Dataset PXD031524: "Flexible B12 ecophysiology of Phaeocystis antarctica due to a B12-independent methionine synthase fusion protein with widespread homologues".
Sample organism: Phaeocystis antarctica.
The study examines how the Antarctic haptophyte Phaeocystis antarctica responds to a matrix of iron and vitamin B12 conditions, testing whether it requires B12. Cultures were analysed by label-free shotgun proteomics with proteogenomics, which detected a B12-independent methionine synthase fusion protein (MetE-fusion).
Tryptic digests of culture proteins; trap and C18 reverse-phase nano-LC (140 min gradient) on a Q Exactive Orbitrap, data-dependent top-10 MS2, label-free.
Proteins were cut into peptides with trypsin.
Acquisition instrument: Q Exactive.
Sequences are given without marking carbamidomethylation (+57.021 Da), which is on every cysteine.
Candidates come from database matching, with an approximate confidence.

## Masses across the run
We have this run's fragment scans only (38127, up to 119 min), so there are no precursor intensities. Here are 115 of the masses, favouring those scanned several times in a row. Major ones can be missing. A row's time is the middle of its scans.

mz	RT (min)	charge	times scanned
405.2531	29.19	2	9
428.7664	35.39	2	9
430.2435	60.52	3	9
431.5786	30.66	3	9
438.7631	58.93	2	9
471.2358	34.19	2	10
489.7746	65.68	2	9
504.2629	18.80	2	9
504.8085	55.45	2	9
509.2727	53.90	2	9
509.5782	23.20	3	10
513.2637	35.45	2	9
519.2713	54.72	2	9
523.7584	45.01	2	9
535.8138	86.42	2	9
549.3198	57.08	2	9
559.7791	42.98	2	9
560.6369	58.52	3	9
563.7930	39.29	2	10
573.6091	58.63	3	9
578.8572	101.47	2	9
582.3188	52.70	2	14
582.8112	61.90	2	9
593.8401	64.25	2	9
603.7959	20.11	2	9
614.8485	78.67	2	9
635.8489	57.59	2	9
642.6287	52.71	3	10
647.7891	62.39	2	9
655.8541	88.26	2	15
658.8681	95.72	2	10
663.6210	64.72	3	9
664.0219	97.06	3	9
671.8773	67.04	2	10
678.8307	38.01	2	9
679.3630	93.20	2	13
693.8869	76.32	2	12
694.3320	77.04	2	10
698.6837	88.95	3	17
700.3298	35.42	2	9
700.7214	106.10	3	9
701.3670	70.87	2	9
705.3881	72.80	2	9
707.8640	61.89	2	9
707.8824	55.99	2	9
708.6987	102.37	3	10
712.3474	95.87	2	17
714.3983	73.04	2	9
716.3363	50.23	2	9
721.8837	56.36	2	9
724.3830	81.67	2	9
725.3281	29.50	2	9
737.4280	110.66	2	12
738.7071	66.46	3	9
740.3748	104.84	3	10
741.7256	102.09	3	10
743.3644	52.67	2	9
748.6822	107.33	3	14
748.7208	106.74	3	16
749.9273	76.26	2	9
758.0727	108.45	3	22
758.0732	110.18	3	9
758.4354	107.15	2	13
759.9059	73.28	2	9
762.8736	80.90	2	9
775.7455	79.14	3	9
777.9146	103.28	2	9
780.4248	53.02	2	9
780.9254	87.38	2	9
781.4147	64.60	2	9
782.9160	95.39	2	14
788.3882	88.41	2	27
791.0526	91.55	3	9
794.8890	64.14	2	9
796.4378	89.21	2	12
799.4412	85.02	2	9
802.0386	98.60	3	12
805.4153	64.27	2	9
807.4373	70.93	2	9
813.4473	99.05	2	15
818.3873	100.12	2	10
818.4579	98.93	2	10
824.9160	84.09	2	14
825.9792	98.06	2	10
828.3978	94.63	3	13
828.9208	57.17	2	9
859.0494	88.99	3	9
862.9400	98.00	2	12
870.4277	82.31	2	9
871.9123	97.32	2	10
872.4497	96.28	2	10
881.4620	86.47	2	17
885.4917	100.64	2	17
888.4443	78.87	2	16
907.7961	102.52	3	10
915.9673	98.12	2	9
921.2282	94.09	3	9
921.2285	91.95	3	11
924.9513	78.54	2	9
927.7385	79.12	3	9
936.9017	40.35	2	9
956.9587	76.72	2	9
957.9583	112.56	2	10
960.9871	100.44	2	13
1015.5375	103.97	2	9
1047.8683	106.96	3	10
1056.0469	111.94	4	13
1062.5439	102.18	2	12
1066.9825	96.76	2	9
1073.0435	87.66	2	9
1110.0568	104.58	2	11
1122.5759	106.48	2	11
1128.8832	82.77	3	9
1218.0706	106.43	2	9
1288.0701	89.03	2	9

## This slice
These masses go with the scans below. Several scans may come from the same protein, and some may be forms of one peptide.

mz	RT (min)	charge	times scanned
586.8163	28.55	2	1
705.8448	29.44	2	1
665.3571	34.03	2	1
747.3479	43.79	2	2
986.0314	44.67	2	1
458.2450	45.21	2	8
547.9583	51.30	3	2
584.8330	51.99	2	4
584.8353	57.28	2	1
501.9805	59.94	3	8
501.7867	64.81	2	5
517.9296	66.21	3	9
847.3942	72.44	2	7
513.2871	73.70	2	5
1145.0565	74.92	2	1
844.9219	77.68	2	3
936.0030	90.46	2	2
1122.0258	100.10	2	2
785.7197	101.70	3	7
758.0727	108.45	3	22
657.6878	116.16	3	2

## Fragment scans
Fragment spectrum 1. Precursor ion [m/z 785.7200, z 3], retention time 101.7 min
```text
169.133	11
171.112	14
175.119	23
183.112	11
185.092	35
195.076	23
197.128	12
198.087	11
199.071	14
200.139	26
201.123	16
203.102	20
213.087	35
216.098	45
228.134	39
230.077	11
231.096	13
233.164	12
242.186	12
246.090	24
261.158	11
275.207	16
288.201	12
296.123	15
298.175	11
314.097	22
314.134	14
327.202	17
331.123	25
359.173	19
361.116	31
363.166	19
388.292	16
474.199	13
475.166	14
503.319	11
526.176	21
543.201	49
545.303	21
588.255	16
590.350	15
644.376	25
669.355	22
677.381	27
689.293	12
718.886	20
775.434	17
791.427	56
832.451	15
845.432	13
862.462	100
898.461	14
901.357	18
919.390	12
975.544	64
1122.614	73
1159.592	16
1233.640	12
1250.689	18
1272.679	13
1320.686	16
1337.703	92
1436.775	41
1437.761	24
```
Matches:
  ETTNDMNIVSQFLANSSDLKK, 0.99
Protein: ATP synthase CF1 delta subunit (atpD, G9FIC3)
Labelled peaks: y2 (275.207), y3 (388.292), y4 (503.319), y5 (590.350), y6 (677.381), y7 (791.427), y8 (862.462), y9 (975.544), y10 (1122.614), y12 (1337.703), y12²⁺ (669.355), y13 (1436.775), y13²⁺ (718.886), y14²⁺ (775.434), y15²⁺ (832.451), b2 (231.096), b8 (919.390), y8-NH3 (845.432), y11-NH3 (1233.640), y12-NH3 (1320.686), b2-H2O (213.087), b3-H2O (314.134), b5-H2O (543.201), a2 (203.102), int. TN-H2O (198.087), int. NI-CO (200.139), int. TN (216.098), int. NI (228.134), int. ND (230.077), int. FL-CO (233.164), int. LK (242.186), int. MN (246.090), int. FL (261.158), int. NIV (327.202), int. TND (331.123), int. MNI (359.173), int. NDM (361.116), int. SQF (363.166), int. DMNI (474.199)

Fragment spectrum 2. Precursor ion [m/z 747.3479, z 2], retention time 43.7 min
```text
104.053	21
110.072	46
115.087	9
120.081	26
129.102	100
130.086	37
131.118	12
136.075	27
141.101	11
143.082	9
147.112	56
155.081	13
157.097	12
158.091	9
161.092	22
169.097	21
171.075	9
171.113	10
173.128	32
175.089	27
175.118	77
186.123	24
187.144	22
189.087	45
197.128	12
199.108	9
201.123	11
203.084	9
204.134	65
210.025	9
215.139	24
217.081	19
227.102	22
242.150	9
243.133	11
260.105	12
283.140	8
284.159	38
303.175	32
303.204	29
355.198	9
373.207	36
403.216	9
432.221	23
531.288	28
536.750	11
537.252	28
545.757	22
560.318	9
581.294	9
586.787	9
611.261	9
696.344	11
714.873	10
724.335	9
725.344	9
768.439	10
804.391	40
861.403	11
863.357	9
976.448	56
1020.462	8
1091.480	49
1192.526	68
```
Matches:
  TSITDGDCLVEGAR, 0.99
Protein: CSD domain-containing protein (PANT1444_LOCUS8378, A0A7S0HIK6)
Labelled peaks: y1 (175.118), y3 (303.175), y4 (432.221), y5 (531.288), y7 (804.391), y9 (976.448), y10 (1091.480), y11 (1192.526), b2 (189.087), b4 (403.216), y1-NH3 (158.091), b2-H2O (171.075), b3-H2O (284.159), a2 (161.092)

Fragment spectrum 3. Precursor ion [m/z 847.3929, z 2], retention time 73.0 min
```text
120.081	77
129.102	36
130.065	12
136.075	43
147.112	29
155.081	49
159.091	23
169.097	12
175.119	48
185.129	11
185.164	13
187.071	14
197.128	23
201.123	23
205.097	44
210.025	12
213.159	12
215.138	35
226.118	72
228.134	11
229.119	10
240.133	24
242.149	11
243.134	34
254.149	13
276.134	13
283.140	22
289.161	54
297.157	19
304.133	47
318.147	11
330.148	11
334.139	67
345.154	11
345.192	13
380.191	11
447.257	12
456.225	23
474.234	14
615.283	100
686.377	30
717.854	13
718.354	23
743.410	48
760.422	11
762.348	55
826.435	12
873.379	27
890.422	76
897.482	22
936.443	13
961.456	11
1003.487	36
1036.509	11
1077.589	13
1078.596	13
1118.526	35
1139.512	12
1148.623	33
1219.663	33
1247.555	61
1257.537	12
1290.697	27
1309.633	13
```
Matches:
  FGEIEDIQFPNDGGR, 0.99
Protein: RRM domain-containing protein (PANT1444_LOCUS16000, A0A7S0F5R5)
Labelled peaks: y1 (175.119), y3 (289.161), y6 (615.283), y7 (762.348), y8 (890.422), y9 (1003.487), y10 (1118.526), y11 (1247.555), b2 (205.097), b3 (334.139), y8-NH3 (873.379), imm(F) (120.081)

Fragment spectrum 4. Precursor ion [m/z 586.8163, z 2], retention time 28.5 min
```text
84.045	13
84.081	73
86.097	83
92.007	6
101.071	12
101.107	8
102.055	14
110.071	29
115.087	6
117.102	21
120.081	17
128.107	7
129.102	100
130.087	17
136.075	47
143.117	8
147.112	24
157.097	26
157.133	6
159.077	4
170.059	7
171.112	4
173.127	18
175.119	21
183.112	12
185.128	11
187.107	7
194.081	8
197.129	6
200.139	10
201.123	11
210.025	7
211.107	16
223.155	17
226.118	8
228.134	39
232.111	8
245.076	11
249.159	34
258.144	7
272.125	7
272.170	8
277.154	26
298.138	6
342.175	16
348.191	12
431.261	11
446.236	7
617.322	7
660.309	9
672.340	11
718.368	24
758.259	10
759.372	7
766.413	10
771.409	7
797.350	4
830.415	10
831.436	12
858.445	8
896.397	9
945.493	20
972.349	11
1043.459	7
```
Matches:
  VQNITADGNLK, 0.99
Protein: Band 7 domain-containing protein (PANT1444_LOCUS6612, A0A7S0EDM3)
Labelled peaks: y1 (147.112), y4 (431.261), y6 (617.322), y7 (718.368), y9 (945.493), b2 (228.134), b3 (342.175), y1-H2O (129.102), y1-NH3 (130.087), b2-NH3 (211.107), b9-NH3 (896.397), a2 (200.139), imm(Q-NH3) (84.045), imm(K-NH3) (84.081), imm(L/I) (86.097), imm(Q) (101.071), imm(K) (101.107)

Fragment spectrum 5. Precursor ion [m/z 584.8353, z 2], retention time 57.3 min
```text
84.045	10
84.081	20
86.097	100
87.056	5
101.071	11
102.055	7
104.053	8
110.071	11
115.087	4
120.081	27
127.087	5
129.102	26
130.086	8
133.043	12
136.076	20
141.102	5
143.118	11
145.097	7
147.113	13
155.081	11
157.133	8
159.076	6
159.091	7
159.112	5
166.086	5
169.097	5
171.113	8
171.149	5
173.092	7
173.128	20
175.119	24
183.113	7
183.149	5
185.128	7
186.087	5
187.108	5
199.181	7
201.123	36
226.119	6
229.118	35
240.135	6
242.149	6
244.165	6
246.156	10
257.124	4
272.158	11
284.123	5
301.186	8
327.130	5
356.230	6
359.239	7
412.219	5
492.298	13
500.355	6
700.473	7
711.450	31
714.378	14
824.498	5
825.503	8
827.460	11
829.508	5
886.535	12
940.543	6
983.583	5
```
Matches:
  VEILGDIQGPK, 0.90
Protein: Pyruvate kinase (PANT1444_LOCUS11186, A0A7S0ENP3)
Labelled peaks: y1 (147.113), y2 (244.165), y3 (301.186), y7 (714.378), y8 (827.460), y9 (940.543), b2 (229.118), y1-H2O (129.102), y1-NH3 (130.086), y4-NH3 (412.219), a2 (201.123), imm(E-H2O) (84.045), imm(K-NH3) (84.081), imm(L/I) (86.097), imm(Q) (101.071), imm(E) (102.055)

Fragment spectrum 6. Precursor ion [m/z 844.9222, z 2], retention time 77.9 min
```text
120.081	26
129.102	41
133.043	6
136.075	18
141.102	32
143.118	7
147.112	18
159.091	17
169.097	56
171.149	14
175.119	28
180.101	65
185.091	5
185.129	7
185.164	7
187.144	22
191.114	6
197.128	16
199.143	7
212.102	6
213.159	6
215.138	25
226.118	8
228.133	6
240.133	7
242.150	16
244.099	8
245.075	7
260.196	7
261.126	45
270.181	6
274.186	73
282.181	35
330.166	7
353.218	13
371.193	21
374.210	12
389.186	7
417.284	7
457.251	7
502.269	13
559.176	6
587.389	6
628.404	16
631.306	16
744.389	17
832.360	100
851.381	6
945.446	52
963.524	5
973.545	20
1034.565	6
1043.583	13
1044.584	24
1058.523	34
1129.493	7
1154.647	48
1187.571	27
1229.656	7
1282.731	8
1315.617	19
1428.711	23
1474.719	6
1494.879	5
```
Matches:
  LM[+15.9949]LQEILPCEGDVR, 0.99
Protein: ABC transporter domain-containing protein (PANT1444_LOCUS7884, A0A7S0EGY2)
Labelled peaks: y1 (175.119), y2 (274.186), y7 (832.360), y8 (945.446), y9 (1058.523), y10 (1187.571), y11 (1315.617), y12 (1428.711), b2 (261.126), b3 (374.210), b4 (502.269), b5 (631.306), b6 (744.389), b2-CH4SO (197.128), int. LQE (371.193), int. M[+15.9949]LQ (389.186), imm(C(cam)) (133.043)

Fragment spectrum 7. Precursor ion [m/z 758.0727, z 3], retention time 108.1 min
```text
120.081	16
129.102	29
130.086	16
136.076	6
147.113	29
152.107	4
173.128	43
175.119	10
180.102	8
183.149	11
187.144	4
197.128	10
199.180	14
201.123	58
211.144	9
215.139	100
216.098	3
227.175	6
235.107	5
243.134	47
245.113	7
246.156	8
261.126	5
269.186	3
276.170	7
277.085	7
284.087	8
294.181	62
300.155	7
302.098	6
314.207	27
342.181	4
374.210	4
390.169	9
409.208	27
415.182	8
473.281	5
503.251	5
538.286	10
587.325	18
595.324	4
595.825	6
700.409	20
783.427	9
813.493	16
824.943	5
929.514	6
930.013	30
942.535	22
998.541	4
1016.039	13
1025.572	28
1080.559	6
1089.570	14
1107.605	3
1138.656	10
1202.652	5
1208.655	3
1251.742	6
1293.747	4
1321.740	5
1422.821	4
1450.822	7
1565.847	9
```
Matches: unidentified

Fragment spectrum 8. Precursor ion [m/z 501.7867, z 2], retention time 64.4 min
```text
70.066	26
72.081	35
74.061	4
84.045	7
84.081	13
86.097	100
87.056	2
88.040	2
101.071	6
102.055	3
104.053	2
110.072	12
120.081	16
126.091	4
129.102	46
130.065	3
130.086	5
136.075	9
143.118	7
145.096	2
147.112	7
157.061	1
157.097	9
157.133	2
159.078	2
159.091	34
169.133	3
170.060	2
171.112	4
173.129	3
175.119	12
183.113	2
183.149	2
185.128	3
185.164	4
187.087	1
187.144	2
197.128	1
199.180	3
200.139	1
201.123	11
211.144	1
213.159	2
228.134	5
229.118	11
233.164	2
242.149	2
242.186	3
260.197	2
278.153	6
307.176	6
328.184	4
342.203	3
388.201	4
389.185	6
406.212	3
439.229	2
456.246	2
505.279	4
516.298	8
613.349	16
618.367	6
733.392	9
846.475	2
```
Matches: unidentified

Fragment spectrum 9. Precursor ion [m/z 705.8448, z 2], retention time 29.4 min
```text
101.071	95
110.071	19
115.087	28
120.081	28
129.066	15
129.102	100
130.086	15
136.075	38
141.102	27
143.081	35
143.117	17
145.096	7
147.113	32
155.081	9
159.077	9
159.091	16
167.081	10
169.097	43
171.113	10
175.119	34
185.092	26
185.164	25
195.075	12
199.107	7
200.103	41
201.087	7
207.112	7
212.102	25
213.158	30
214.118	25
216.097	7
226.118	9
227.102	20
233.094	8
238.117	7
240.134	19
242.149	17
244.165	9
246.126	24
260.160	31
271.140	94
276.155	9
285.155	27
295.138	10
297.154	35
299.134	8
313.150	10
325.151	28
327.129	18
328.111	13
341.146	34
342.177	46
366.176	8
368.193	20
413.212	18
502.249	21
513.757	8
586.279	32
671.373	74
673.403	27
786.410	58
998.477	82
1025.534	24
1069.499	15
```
Matches:
  AAQAAPDDPENLAK, 0.99
Protein: Peptidase M16C associated domain-containing protein (PANT1444_LOCUS5199, A0A7S0E829)
Labelled peaks: y1 (147.113), y6 (671.373), y9 (998.477), b2 (143.081), b3 (271.140), b4 (342.177), b5 (413.212), y1-H2O (129.102), y1-NH3 (130.086), b4-NH3 (325.151), a2 (115.087), int. AAP (240.134), int. PDD (328.111), int. PEN (341.146), int. QAAP (368.193), imm(Q) (101.071)

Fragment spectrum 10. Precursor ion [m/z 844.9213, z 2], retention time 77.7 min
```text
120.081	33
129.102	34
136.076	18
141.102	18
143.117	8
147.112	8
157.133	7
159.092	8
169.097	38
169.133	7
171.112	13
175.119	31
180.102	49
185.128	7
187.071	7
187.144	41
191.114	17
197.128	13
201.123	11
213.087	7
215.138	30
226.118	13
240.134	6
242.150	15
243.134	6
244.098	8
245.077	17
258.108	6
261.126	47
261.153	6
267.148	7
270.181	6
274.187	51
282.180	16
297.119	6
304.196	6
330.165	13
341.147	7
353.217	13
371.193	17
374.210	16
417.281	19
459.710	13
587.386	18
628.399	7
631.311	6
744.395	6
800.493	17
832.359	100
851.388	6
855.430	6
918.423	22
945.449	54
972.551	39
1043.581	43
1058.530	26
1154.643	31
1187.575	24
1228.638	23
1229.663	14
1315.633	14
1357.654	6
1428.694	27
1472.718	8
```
Same precursor as scan 6 and at about the same time. Recurring here: scan 6's b6, y1, y2, y7, y8, y9, y10 and y11.
Matches:
  LM[+15.9949]LQEILPCEGDVR, 0.99
Protein: ABC transporter domain-containing protein (PANT1444_LOCUS7884, A0A7S0EGY2)
Labelled peaks: y1 (175.119), y2 (274.187), y7 (832.359), y8 (945.449), y9 (1058.530), y10 (1187.575), y11 (1315.633), b2 (261.126), b3 (374.210), b5 (631.311), b6 (744.395), b2-CH4SO (197.128), int. LQE (371.193)

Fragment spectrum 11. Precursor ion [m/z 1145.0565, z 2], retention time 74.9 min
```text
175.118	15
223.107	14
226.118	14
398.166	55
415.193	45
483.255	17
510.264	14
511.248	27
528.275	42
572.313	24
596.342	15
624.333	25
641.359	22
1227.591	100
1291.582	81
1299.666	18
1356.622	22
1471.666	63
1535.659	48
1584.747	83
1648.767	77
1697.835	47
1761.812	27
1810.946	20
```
Matches:
  SGGNVLLLDEPTNDLDVNTM[+15.9949]R, 0.90
Protein: ABC transporter domain-containing protein (PANT1444_LOCUS7884, A0A7S0EGY2)
Labelled peaks: y1 (175.118), y11 (1291.582), y13 (1535.659), y15 (1761.812), b5 (415.193), b6 (528.275), b7 (641.359), y5-CH4SO (572.313), y11-CH4SO (1227.591), y13-CH4SO (1471.666), y14-CH4SO (1584.747), y15-CH4SO (1697.835), b5-NH3 (398.166), b6-H2O (510.264), b6-NH3 (511.248), b7-NH3 (624.333)

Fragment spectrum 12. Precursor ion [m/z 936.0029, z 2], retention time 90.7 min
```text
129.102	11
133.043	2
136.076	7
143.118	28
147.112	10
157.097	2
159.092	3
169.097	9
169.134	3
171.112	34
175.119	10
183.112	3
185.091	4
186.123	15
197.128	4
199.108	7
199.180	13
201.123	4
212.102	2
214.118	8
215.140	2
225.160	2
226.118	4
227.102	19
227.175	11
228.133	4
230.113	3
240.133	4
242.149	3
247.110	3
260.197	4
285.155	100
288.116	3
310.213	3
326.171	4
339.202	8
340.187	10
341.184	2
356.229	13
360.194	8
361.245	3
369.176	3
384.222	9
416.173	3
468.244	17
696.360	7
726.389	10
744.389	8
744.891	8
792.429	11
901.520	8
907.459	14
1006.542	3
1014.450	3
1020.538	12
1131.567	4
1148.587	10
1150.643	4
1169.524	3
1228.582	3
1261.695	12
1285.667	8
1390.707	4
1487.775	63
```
Matches:
  GINVPELQIDCSALTIK, 0.99
Protein: Pyruvate kinase (PANT1444_LOCUS11186, A0A7S0ENP3)
Labelled peaks: y1 (147.112), y2 (260.197), y3 (361.245), y7 (792.429), y8 (907.459), y9 (1020.538), y10 (1148.587), y11 (1261.695), y12 (1390.707), y13 (1487.775), y13²⁺ (744.389), b2 (171.112), b3 (285.155), b4 (384.222), y1-H2O (129.102), y10-NH3 (1131.567), a2 (143.118), a4 (356.229), int. VP-CO (169.134), int. NV-CO (186.123), int. VP (197.128), int. PE-CO (199.108), int. NV (214.118), int. LT (215.140), int. PE (227.102), int. IN (228.133), int. LQ (242.149), int. VPE (326.171), int. PEL (340.187), int. PELQ (468.244), imm(C(cam)) (133.043), y13²⁺+i (744.891)

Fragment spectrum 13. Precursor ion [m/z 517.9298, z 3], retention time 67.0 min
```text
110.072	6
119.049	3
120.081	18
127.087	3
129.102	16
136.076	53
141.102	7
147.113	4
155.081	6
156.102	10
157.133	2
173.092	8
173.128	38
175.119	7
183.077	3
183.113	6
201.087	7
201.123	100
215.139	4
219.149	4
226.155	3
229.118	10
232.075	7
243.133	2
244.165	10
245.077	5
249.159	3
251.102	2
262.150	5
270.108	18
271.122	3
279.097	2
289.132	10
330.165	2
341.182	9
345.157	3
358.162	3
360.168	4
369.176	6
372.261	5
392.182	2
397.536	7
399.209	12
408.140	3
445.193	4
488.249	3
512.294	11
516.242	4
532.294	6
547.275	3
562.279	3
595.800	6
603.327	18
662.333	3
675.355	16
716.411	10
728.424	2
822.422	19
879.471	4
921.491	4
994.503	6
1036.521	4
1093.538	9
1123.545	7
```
Matches:
  EAFPGDIFYLHSR, 0.85
Labelled peaks: y1 (175.119), y2 (262.150), y3 (399.209), y4 (512.294), y5 (675.355), y6 (822.422), b2 (201.087), b2-H2O (183.077), a2 (173.092), int. PGD (270.108), imm(H) (110.072), imm(F) (120.081), imm(Y) (136.076)

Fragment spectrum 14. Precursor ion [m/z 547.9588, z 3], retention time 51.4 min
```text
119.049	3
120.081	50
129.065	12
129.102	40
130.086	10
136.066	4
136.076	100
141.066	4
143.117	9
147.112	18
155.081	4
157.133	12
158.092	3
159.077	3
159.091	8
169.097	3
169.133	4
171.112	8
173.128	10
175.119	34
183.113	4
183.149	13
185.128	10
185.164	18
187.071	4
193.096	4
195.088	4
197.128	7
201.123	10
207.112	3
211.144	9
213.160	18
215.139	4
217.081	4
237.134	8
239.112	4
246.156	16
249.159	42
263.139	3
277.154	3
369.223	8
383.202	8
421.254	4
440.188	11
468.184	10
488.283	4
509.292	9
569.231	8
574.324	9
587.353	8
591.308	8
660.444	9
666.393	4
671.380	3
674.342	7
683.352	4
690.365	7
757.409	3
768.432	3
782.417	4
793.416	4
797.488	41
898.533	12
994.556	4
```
Matches:
  YLSDAGHTPIVIEAR, 0.85
Protein: Amine oxidase (PANT1444_LOCUS20778, A0A7S0NFQ4)
Labelled peaks: y1 (175.119), y2 (246.156), y4 (488.283), y5 (587.353), y7 (797.488), y8 (898.533), y13²⁺ (683.352), b2 (277.154), y1-NH3 (158.092), y9-H2O²⁺ (509.292), a2 (249.159), imm(Y) (136.076)

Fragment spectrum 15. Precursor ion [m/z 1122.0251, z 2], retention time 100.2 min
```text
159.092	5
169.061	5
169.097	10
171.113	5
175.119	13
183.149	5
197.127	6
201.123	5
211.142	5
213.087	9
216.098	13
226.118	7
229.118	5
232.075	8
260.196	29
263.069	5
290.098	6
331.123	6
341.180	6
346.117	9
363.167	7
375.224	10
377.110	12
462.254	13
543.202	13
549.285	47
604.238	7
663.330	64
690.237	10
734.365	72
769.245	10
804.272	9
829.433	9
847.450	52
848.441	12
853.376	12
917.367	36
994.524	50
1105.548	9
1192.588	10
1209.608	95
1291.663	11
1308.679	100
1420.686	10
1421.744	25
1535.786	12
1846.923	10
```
Matches:
  ETTNDM[+15.9949]NIVSQFLANSSDLK, 0.99
Protein: ATP synthase CF1 delta subunit (atpD, G9FIC3)
Labelled peaks: y2 (260.196), y3 (375.224), y4 (462.254), y5 (549.285), y6 (663.330), y7 (734.365), y8 (847.450), y9 (994.524), y11 (1209.608), y12 (1308.679), y13 (1421.744), y14 (1535.786), y8-H2O (829.433), y10-NH3 (1105.548), y11-NH3 (1192.588), y12-NH3 (1291.663), b2-H2O (213.087), b5-H2O (543.202), b6-H2O (690.237), b7-H2O (804.272), b8-H2O (917.367), int. DL-CO (201.123), int. TN (216.098), int. DL (229.118), int. DM[+15.9949] (263.069), int. SSD (290.098), int. TND (331.123), int. SQF (363.167), int. NDM[+15.9949] (377.110)

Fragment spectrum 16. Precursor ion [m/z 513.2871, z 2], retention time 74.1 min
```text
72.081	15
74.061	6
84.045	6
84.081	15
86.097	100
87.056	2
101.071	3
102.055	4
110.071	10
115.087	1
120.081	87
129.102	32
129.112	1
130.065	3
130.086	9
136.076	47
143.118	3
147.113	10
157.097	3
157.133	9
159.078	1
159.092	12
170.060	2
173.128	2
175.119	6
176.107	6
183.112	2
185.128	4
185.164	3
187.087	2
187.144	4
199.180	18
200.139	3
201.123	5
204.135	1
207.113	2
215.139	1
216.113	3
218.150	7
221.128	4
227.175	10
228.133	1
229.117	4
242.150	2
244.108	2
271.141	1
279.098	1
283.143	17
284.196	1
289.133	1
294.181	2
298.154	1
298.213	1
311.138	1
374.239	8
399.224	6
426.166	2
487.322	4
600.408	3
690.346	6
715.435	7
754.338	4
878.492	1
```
Matches:
  FYDILGVAK, 0.99
Protein: J domain-containing protein (PANT1444_LOCUS4209, A0A7S0E5P8)
Labelled peaks: y1 (147.113), y2 (218.150), y4 (374.239), y5 (487.322), y6 (600.408), y7 (715.435), y8 (878.492), b2 (311.138), b3 (426.166), y1-H2O (129.102), y1-NH3 (130.086), y2-H2O (200.139), y2-NH3 (201.123), a2 (283.143), int. GV (157.097), int. IL-CO (199.180), int. IL (227.175), int. GVA (228.133), int. DI (229.117), int. YD (279.098), int. ILG (284.196), int. DILG (399.224), imm(V) (72.081), imm(K-NH3) (84.081), imm(L/I) (86.097), imm(F) (120.081), imm(Y) (136.076)

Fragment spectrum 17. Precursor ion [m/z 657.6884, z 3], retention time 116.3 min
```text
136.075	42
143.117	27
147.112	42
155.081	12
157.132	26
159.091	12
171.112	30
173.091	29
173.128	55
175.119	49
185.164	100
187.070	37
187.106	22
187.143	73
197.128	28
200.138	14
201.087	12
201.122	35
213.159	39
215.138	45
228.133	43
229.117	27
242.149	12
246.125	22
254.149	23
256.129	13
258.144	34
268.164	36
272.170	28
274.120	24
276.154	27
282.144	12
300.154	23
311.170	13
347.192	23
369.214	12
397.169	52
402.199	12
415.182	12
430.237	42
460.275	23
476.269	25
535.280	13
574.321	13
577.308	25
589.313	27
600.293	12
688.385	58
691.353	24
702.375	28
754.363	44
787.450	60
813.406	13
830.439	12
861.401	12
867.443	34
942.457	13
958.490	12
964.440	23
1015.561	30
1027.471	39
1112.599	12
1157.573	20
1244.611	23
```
Matches:
  VISSVQLSAQQQQNLAEK, 0.99
Protein: ATP synthase CF1 delta subunit (atpD, G9FIC3)
Labelled peaks: y1 (147.112), y2 (276.154), y3 (347.192), y4 (460.275), y5 (574.321), y6 (702.375), y7 (830.439), y8 (958.490), y11 (1244.611), b2 (213.159), y2-H2O (258.144), y7-NH3 (813.406), b4-H2O (369.214), a2 (185.164), int. SSVQ (402.199)

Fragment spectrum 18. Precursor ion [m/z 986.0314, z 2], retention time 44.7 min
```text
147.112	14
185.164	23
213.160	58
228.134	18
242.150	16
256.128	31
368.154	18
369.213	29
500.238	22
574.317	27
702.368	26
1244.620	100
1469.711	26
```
Same neutral mass as scan 17, at another charge, but 72 min earlier. Recurring here: that scan's b2, y1, y5, y6 and y11.
Matches:
  VISSVQLSAQQQQNLAEK, 0.90
Protein: ATP synthase CF1 delta subunit (atpD, G9FIC3)
Labelled peaks: y1 (147.112), y5 (574.317), y6 (702.368), y11 (1244.620), b2 (213.160), b4-H2O (369.213), a2 (185.164), int. VQ (228.134), int. QL (242.150)

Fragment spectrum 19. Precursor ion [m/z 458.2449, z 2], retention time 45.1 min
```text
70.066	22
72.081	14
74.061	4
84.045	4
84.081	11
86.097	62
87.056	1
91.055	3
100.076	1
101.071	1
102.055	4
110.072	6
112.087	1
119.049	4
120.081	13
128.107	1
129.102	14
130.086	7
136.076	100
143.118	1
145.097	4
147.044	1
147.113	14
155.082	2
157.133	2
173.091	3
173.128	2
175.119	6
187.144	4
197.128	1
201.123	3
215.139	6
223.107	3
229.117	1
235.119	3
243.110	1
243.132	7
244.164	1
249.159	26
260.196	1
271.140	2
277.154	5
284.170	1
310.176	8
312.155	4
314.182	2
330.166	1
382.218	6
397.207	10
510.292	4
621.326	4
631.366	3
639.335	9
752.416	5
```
Matches:
  YLELSYK, 0.99
Protein: ATP synthase CF1 delta subunit (atpD, G9FIC3)
Labelled peaks: y1 (147.113), y2 (310.176), y3 (397.207), y4 (510.292), y5 (639.335), y6 (752.416), b2 (277.154), y1-H2O (129.102), y1-NH3 (130.086), y5-H2O (621.326), a2 (249.159), int. LS-CO (173.128), int. LS (201.123), int. LE-CO (215.139), int. LE (243.132), int. ELS-H2O (312.155), int. ELS (330.166), imm(E-H2O) (84.045), imm(K-NH3) (84.081), imm(L/I) (86.097), imm(E) (102.055), imm(Y) (136.076)

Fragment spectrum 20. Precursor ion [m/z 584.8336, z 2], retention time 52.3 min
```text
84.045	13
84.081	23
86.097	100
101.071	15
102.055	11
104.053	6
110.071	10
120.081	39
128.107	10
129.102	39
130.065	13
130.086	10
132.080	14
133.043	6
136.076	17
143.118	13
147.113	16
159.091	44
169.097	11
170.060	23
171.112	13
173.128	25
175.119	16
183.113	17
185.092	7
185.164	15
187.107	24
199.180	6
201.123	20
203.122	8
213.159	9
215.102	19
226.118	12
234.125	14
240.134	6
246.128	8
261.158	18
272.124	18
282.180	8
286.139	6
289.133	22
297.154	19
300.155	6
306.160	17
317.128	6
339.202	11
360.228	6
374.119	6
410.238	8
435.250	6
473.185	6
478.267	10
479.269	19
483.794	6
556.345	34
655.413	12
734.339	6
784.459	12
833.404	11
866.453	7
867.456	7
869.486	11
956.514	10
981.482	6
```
Matches:
  VDGLEVPAQIK, 0.99
Protein: GST N-terminal domain-containing protein (PANT1444_LOCUS12054, A0A7S0EUX8)
Labelled peaks: y1 (147.113), y5 (556.345), y6 (655.413), y7 (784.459), b2 (215.102), b3 (272.124), y1-H2O (129.102), y1-NH3 (130.086), a2 (187.107), int. DGL (286.139), int. PAQ (297.154), int. GLE (300.155), int. PAQI (410.238), imm(E-H2O) (84.045), imm(K-NH3) (84.081), imm(L/I) (86.097), imm(Q) (101.071), imm(E) (102.055)

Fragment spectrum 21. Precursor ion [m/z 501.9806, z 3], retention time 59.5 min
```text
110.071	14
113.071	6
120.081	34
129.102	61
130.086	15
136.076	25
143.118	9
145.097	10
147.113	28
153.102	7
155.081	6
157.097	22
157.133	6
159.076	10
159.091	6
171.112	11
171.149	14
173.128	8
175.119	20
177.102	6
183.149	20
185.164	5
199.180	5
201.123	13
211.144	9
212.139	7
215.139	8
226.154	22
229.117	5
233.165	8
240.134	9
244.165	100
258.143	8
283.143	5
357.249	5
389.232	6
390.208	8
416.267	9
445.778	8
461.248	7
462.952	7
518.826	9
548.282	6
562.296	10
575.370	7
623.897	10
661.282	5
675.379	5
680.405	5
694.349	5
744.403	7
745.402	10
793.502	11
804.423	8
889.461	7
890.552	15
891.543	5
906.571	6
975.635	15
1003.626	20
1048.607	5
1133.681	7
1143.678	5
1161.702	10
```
Matches:
  VGTPLAERPLIIPK, 0.99
Protein: Pyruvate kinase (PANT1444_LOCUS11186, A0A7S0ENP3)
Labelled peaks: y1 (147.113), y2 (244.165), y3 (357.249), y9²⁺ (518.826), y10²⁺ (575.370), y11²⁺ (623.897), y11³⁺ (416.267), b2 (157.097), b3 (258.143), y1-NH3 (130.086), y2-H2O (226.154), b3-H2O (240.134), a2 (129.102)

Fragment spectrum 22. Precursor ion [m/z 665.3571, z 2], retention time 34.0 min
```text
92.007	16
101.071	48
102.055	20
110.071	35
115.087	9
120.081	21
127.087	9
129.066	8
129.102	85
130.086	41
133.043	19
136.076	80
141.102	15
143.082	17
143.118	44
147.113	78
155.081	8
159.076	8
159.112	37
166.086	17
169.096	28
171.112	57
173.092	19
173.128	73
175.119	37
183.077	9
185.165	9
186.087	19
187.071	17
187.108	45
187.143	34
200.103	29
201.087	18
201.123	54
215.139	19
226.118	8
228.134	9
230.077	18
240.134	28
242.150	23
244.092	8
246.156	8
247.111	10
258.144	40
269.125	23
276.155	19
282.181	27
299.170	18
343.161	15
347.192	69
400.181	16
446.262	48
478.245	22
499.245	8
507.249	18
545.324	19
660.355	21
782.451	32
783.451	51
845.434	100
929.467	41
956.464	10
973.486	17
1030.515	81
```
Matches:
  VSLGQGQDVVAEK, 0.99
Protein: Uncharacterized protein (PANT1444_LOCUS8822, A0A7S0EIC2)
Labelled peaks: y1 (147.113), y2 (276.155), y3 (347.192), y4 (446.262), y5 (545.324), y6 (660.355), y8 (845.434), y9 (973.486), y10 (1030.515), b2 (187.108), y1-H2O (129.102), y1-NH3 (130.086), y2-H2O (258.144), y9-NH3 (956.464), y9-H2O²⁺ (478.245), y10-NH3²⁺ (507.249), b2-H2O (169.096), b3-H2O (282.181), a2 (159.112), int. LGQ (299.170), int. QDV (343.161), int. GQDV (400.181), imm(Q) (101.071), imm(E) (102.055)

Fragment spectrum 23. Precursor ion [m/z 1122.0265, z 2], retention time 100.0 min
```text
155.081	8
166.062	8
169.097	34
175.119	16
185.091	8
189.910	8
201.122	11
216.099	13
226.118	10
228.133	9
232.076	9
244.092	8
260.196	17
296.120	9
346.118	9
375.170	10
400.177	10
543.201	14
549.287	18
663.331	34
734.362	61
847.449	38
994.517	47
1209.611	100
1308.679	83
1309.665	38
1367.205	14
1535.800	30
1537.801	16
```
Same precursor as scan 15 and at about the same time. Recurring here: that scan's y5, y6, y7, y8, y9, y11, y12 and y14.
Matches:
  ETTNDM[+15.9949]NIVSQFLANSSDLK, 0.90
Protein: ATP synthase CF1 delta subunit (atpD, G9FIC3)
Labelled peaks: y2 (260.196), y5 (549.287), y6 (663.331), y7 (734.362), y8 (847.449), y9 (994.517), y11 (1209.611), y12 (1308.679), y14 (1535.800), b5-H2O (543.201), int. TN (216.099), int. NI (228.133), int. M[+15.9949]NI (375.170)

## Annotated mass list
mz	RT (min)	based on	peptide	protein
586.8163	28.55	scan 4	VQNITADGNLK	Band 7 domain-containing protein (A0A7S0EDM3)
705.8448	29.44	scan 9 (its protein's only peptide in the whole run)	AAQAAPDDPENLAK	Peptidase M16C associated domain-containing protein (A0A7S0E829) (rests on one peptide)
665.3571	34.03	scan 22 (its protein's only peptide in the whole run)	VSLGQGQDVVAEK	Uncharacterized protein (A0A7S0EIC2) (rests on one peptide)
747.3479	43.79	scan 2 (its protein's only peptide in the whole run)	TSITDGDCLVEGAR	CSD domain-containing protein (A0A7S0HIK6) (rests on one peptide)
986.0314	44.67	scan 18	VISSVQLSAQQQQNLAEK	atpD
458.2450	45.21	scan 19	YLELSYK	atpD
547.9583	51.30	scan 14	YLSDAGHTPIVIEAR	Amine oxidase (A0A7S0NFQ4)
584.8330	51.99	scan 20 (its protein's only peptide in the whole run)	VDGLEVPAQIK	GST N-terminal domain-containing protein (A0A7S0EUX8) (rests on one peptide)
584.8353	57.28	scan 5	VEILGDIQGPK	Pyruvate kinase (A0A7S0ENP3)
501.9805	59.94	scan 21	VGTPLAERPLIIPK	Pyruvate kinase (A0A7S0ENP3)
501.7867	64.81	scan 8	no label	-
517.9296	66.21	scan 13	EAFPGDIFYLHSR	-
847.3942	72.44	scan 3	FGEIEDIQFPNDGGR	RRM domain-containing protein (A0A7S0F5R5)
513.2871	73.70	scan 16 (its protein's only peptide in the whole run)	FYDILGVAK	J domain-containing protein (A0A7S0E5P8) (rests on one peptide)
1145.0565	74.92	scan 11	SGGNVLLLDEPTNDLDVNTM[+15.9949]R	ABC transporter domain-containing protein (A0A7S0EGY2)
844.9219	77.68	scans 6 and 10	LM[+15.9949]LQEILPCEGDVR	ABC transporter domain-containing protein (A0A7S0EGY2)
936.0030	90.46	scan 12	GINVPELQIDCSALTIK	Pyruvate kinase (A0A7S0ENP3)
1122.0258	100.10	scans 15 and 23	ETTNDM[+15.9949]NIVSQFLANSSDLK	atpD
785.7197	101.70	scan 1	ETTNDMNIVSQFLANSSDLKK	atpD
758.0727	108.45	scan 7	no label	-
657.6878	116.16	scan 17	VISSVQLSAQQQQNLAEK	atpD

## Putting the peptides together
- Scans 1, 15, 17, 18, 19 and 23: 4 peptides of ATP synthase CF1 delta subunit (atpD, G9FIC3). These scans cover residues 28-48, 99-105 and 114-131 of its 183 residues.
- Scans 5, 12 and 21: 3 peptides of Pyruvate kinase (PANT1444_LOCUS11186, A0A7S0ENP3). These scans cover residues 144-154, 247-263 and 304-317 of its 443 residues.
- Scans 6, 10 and 11: 2 peptides of ABC transporter domain-containing protein (PANT1444_LOCUS7884, A0A7S0EGY2). These scans cover residues 133-146 and 516-536 of its 611 residues.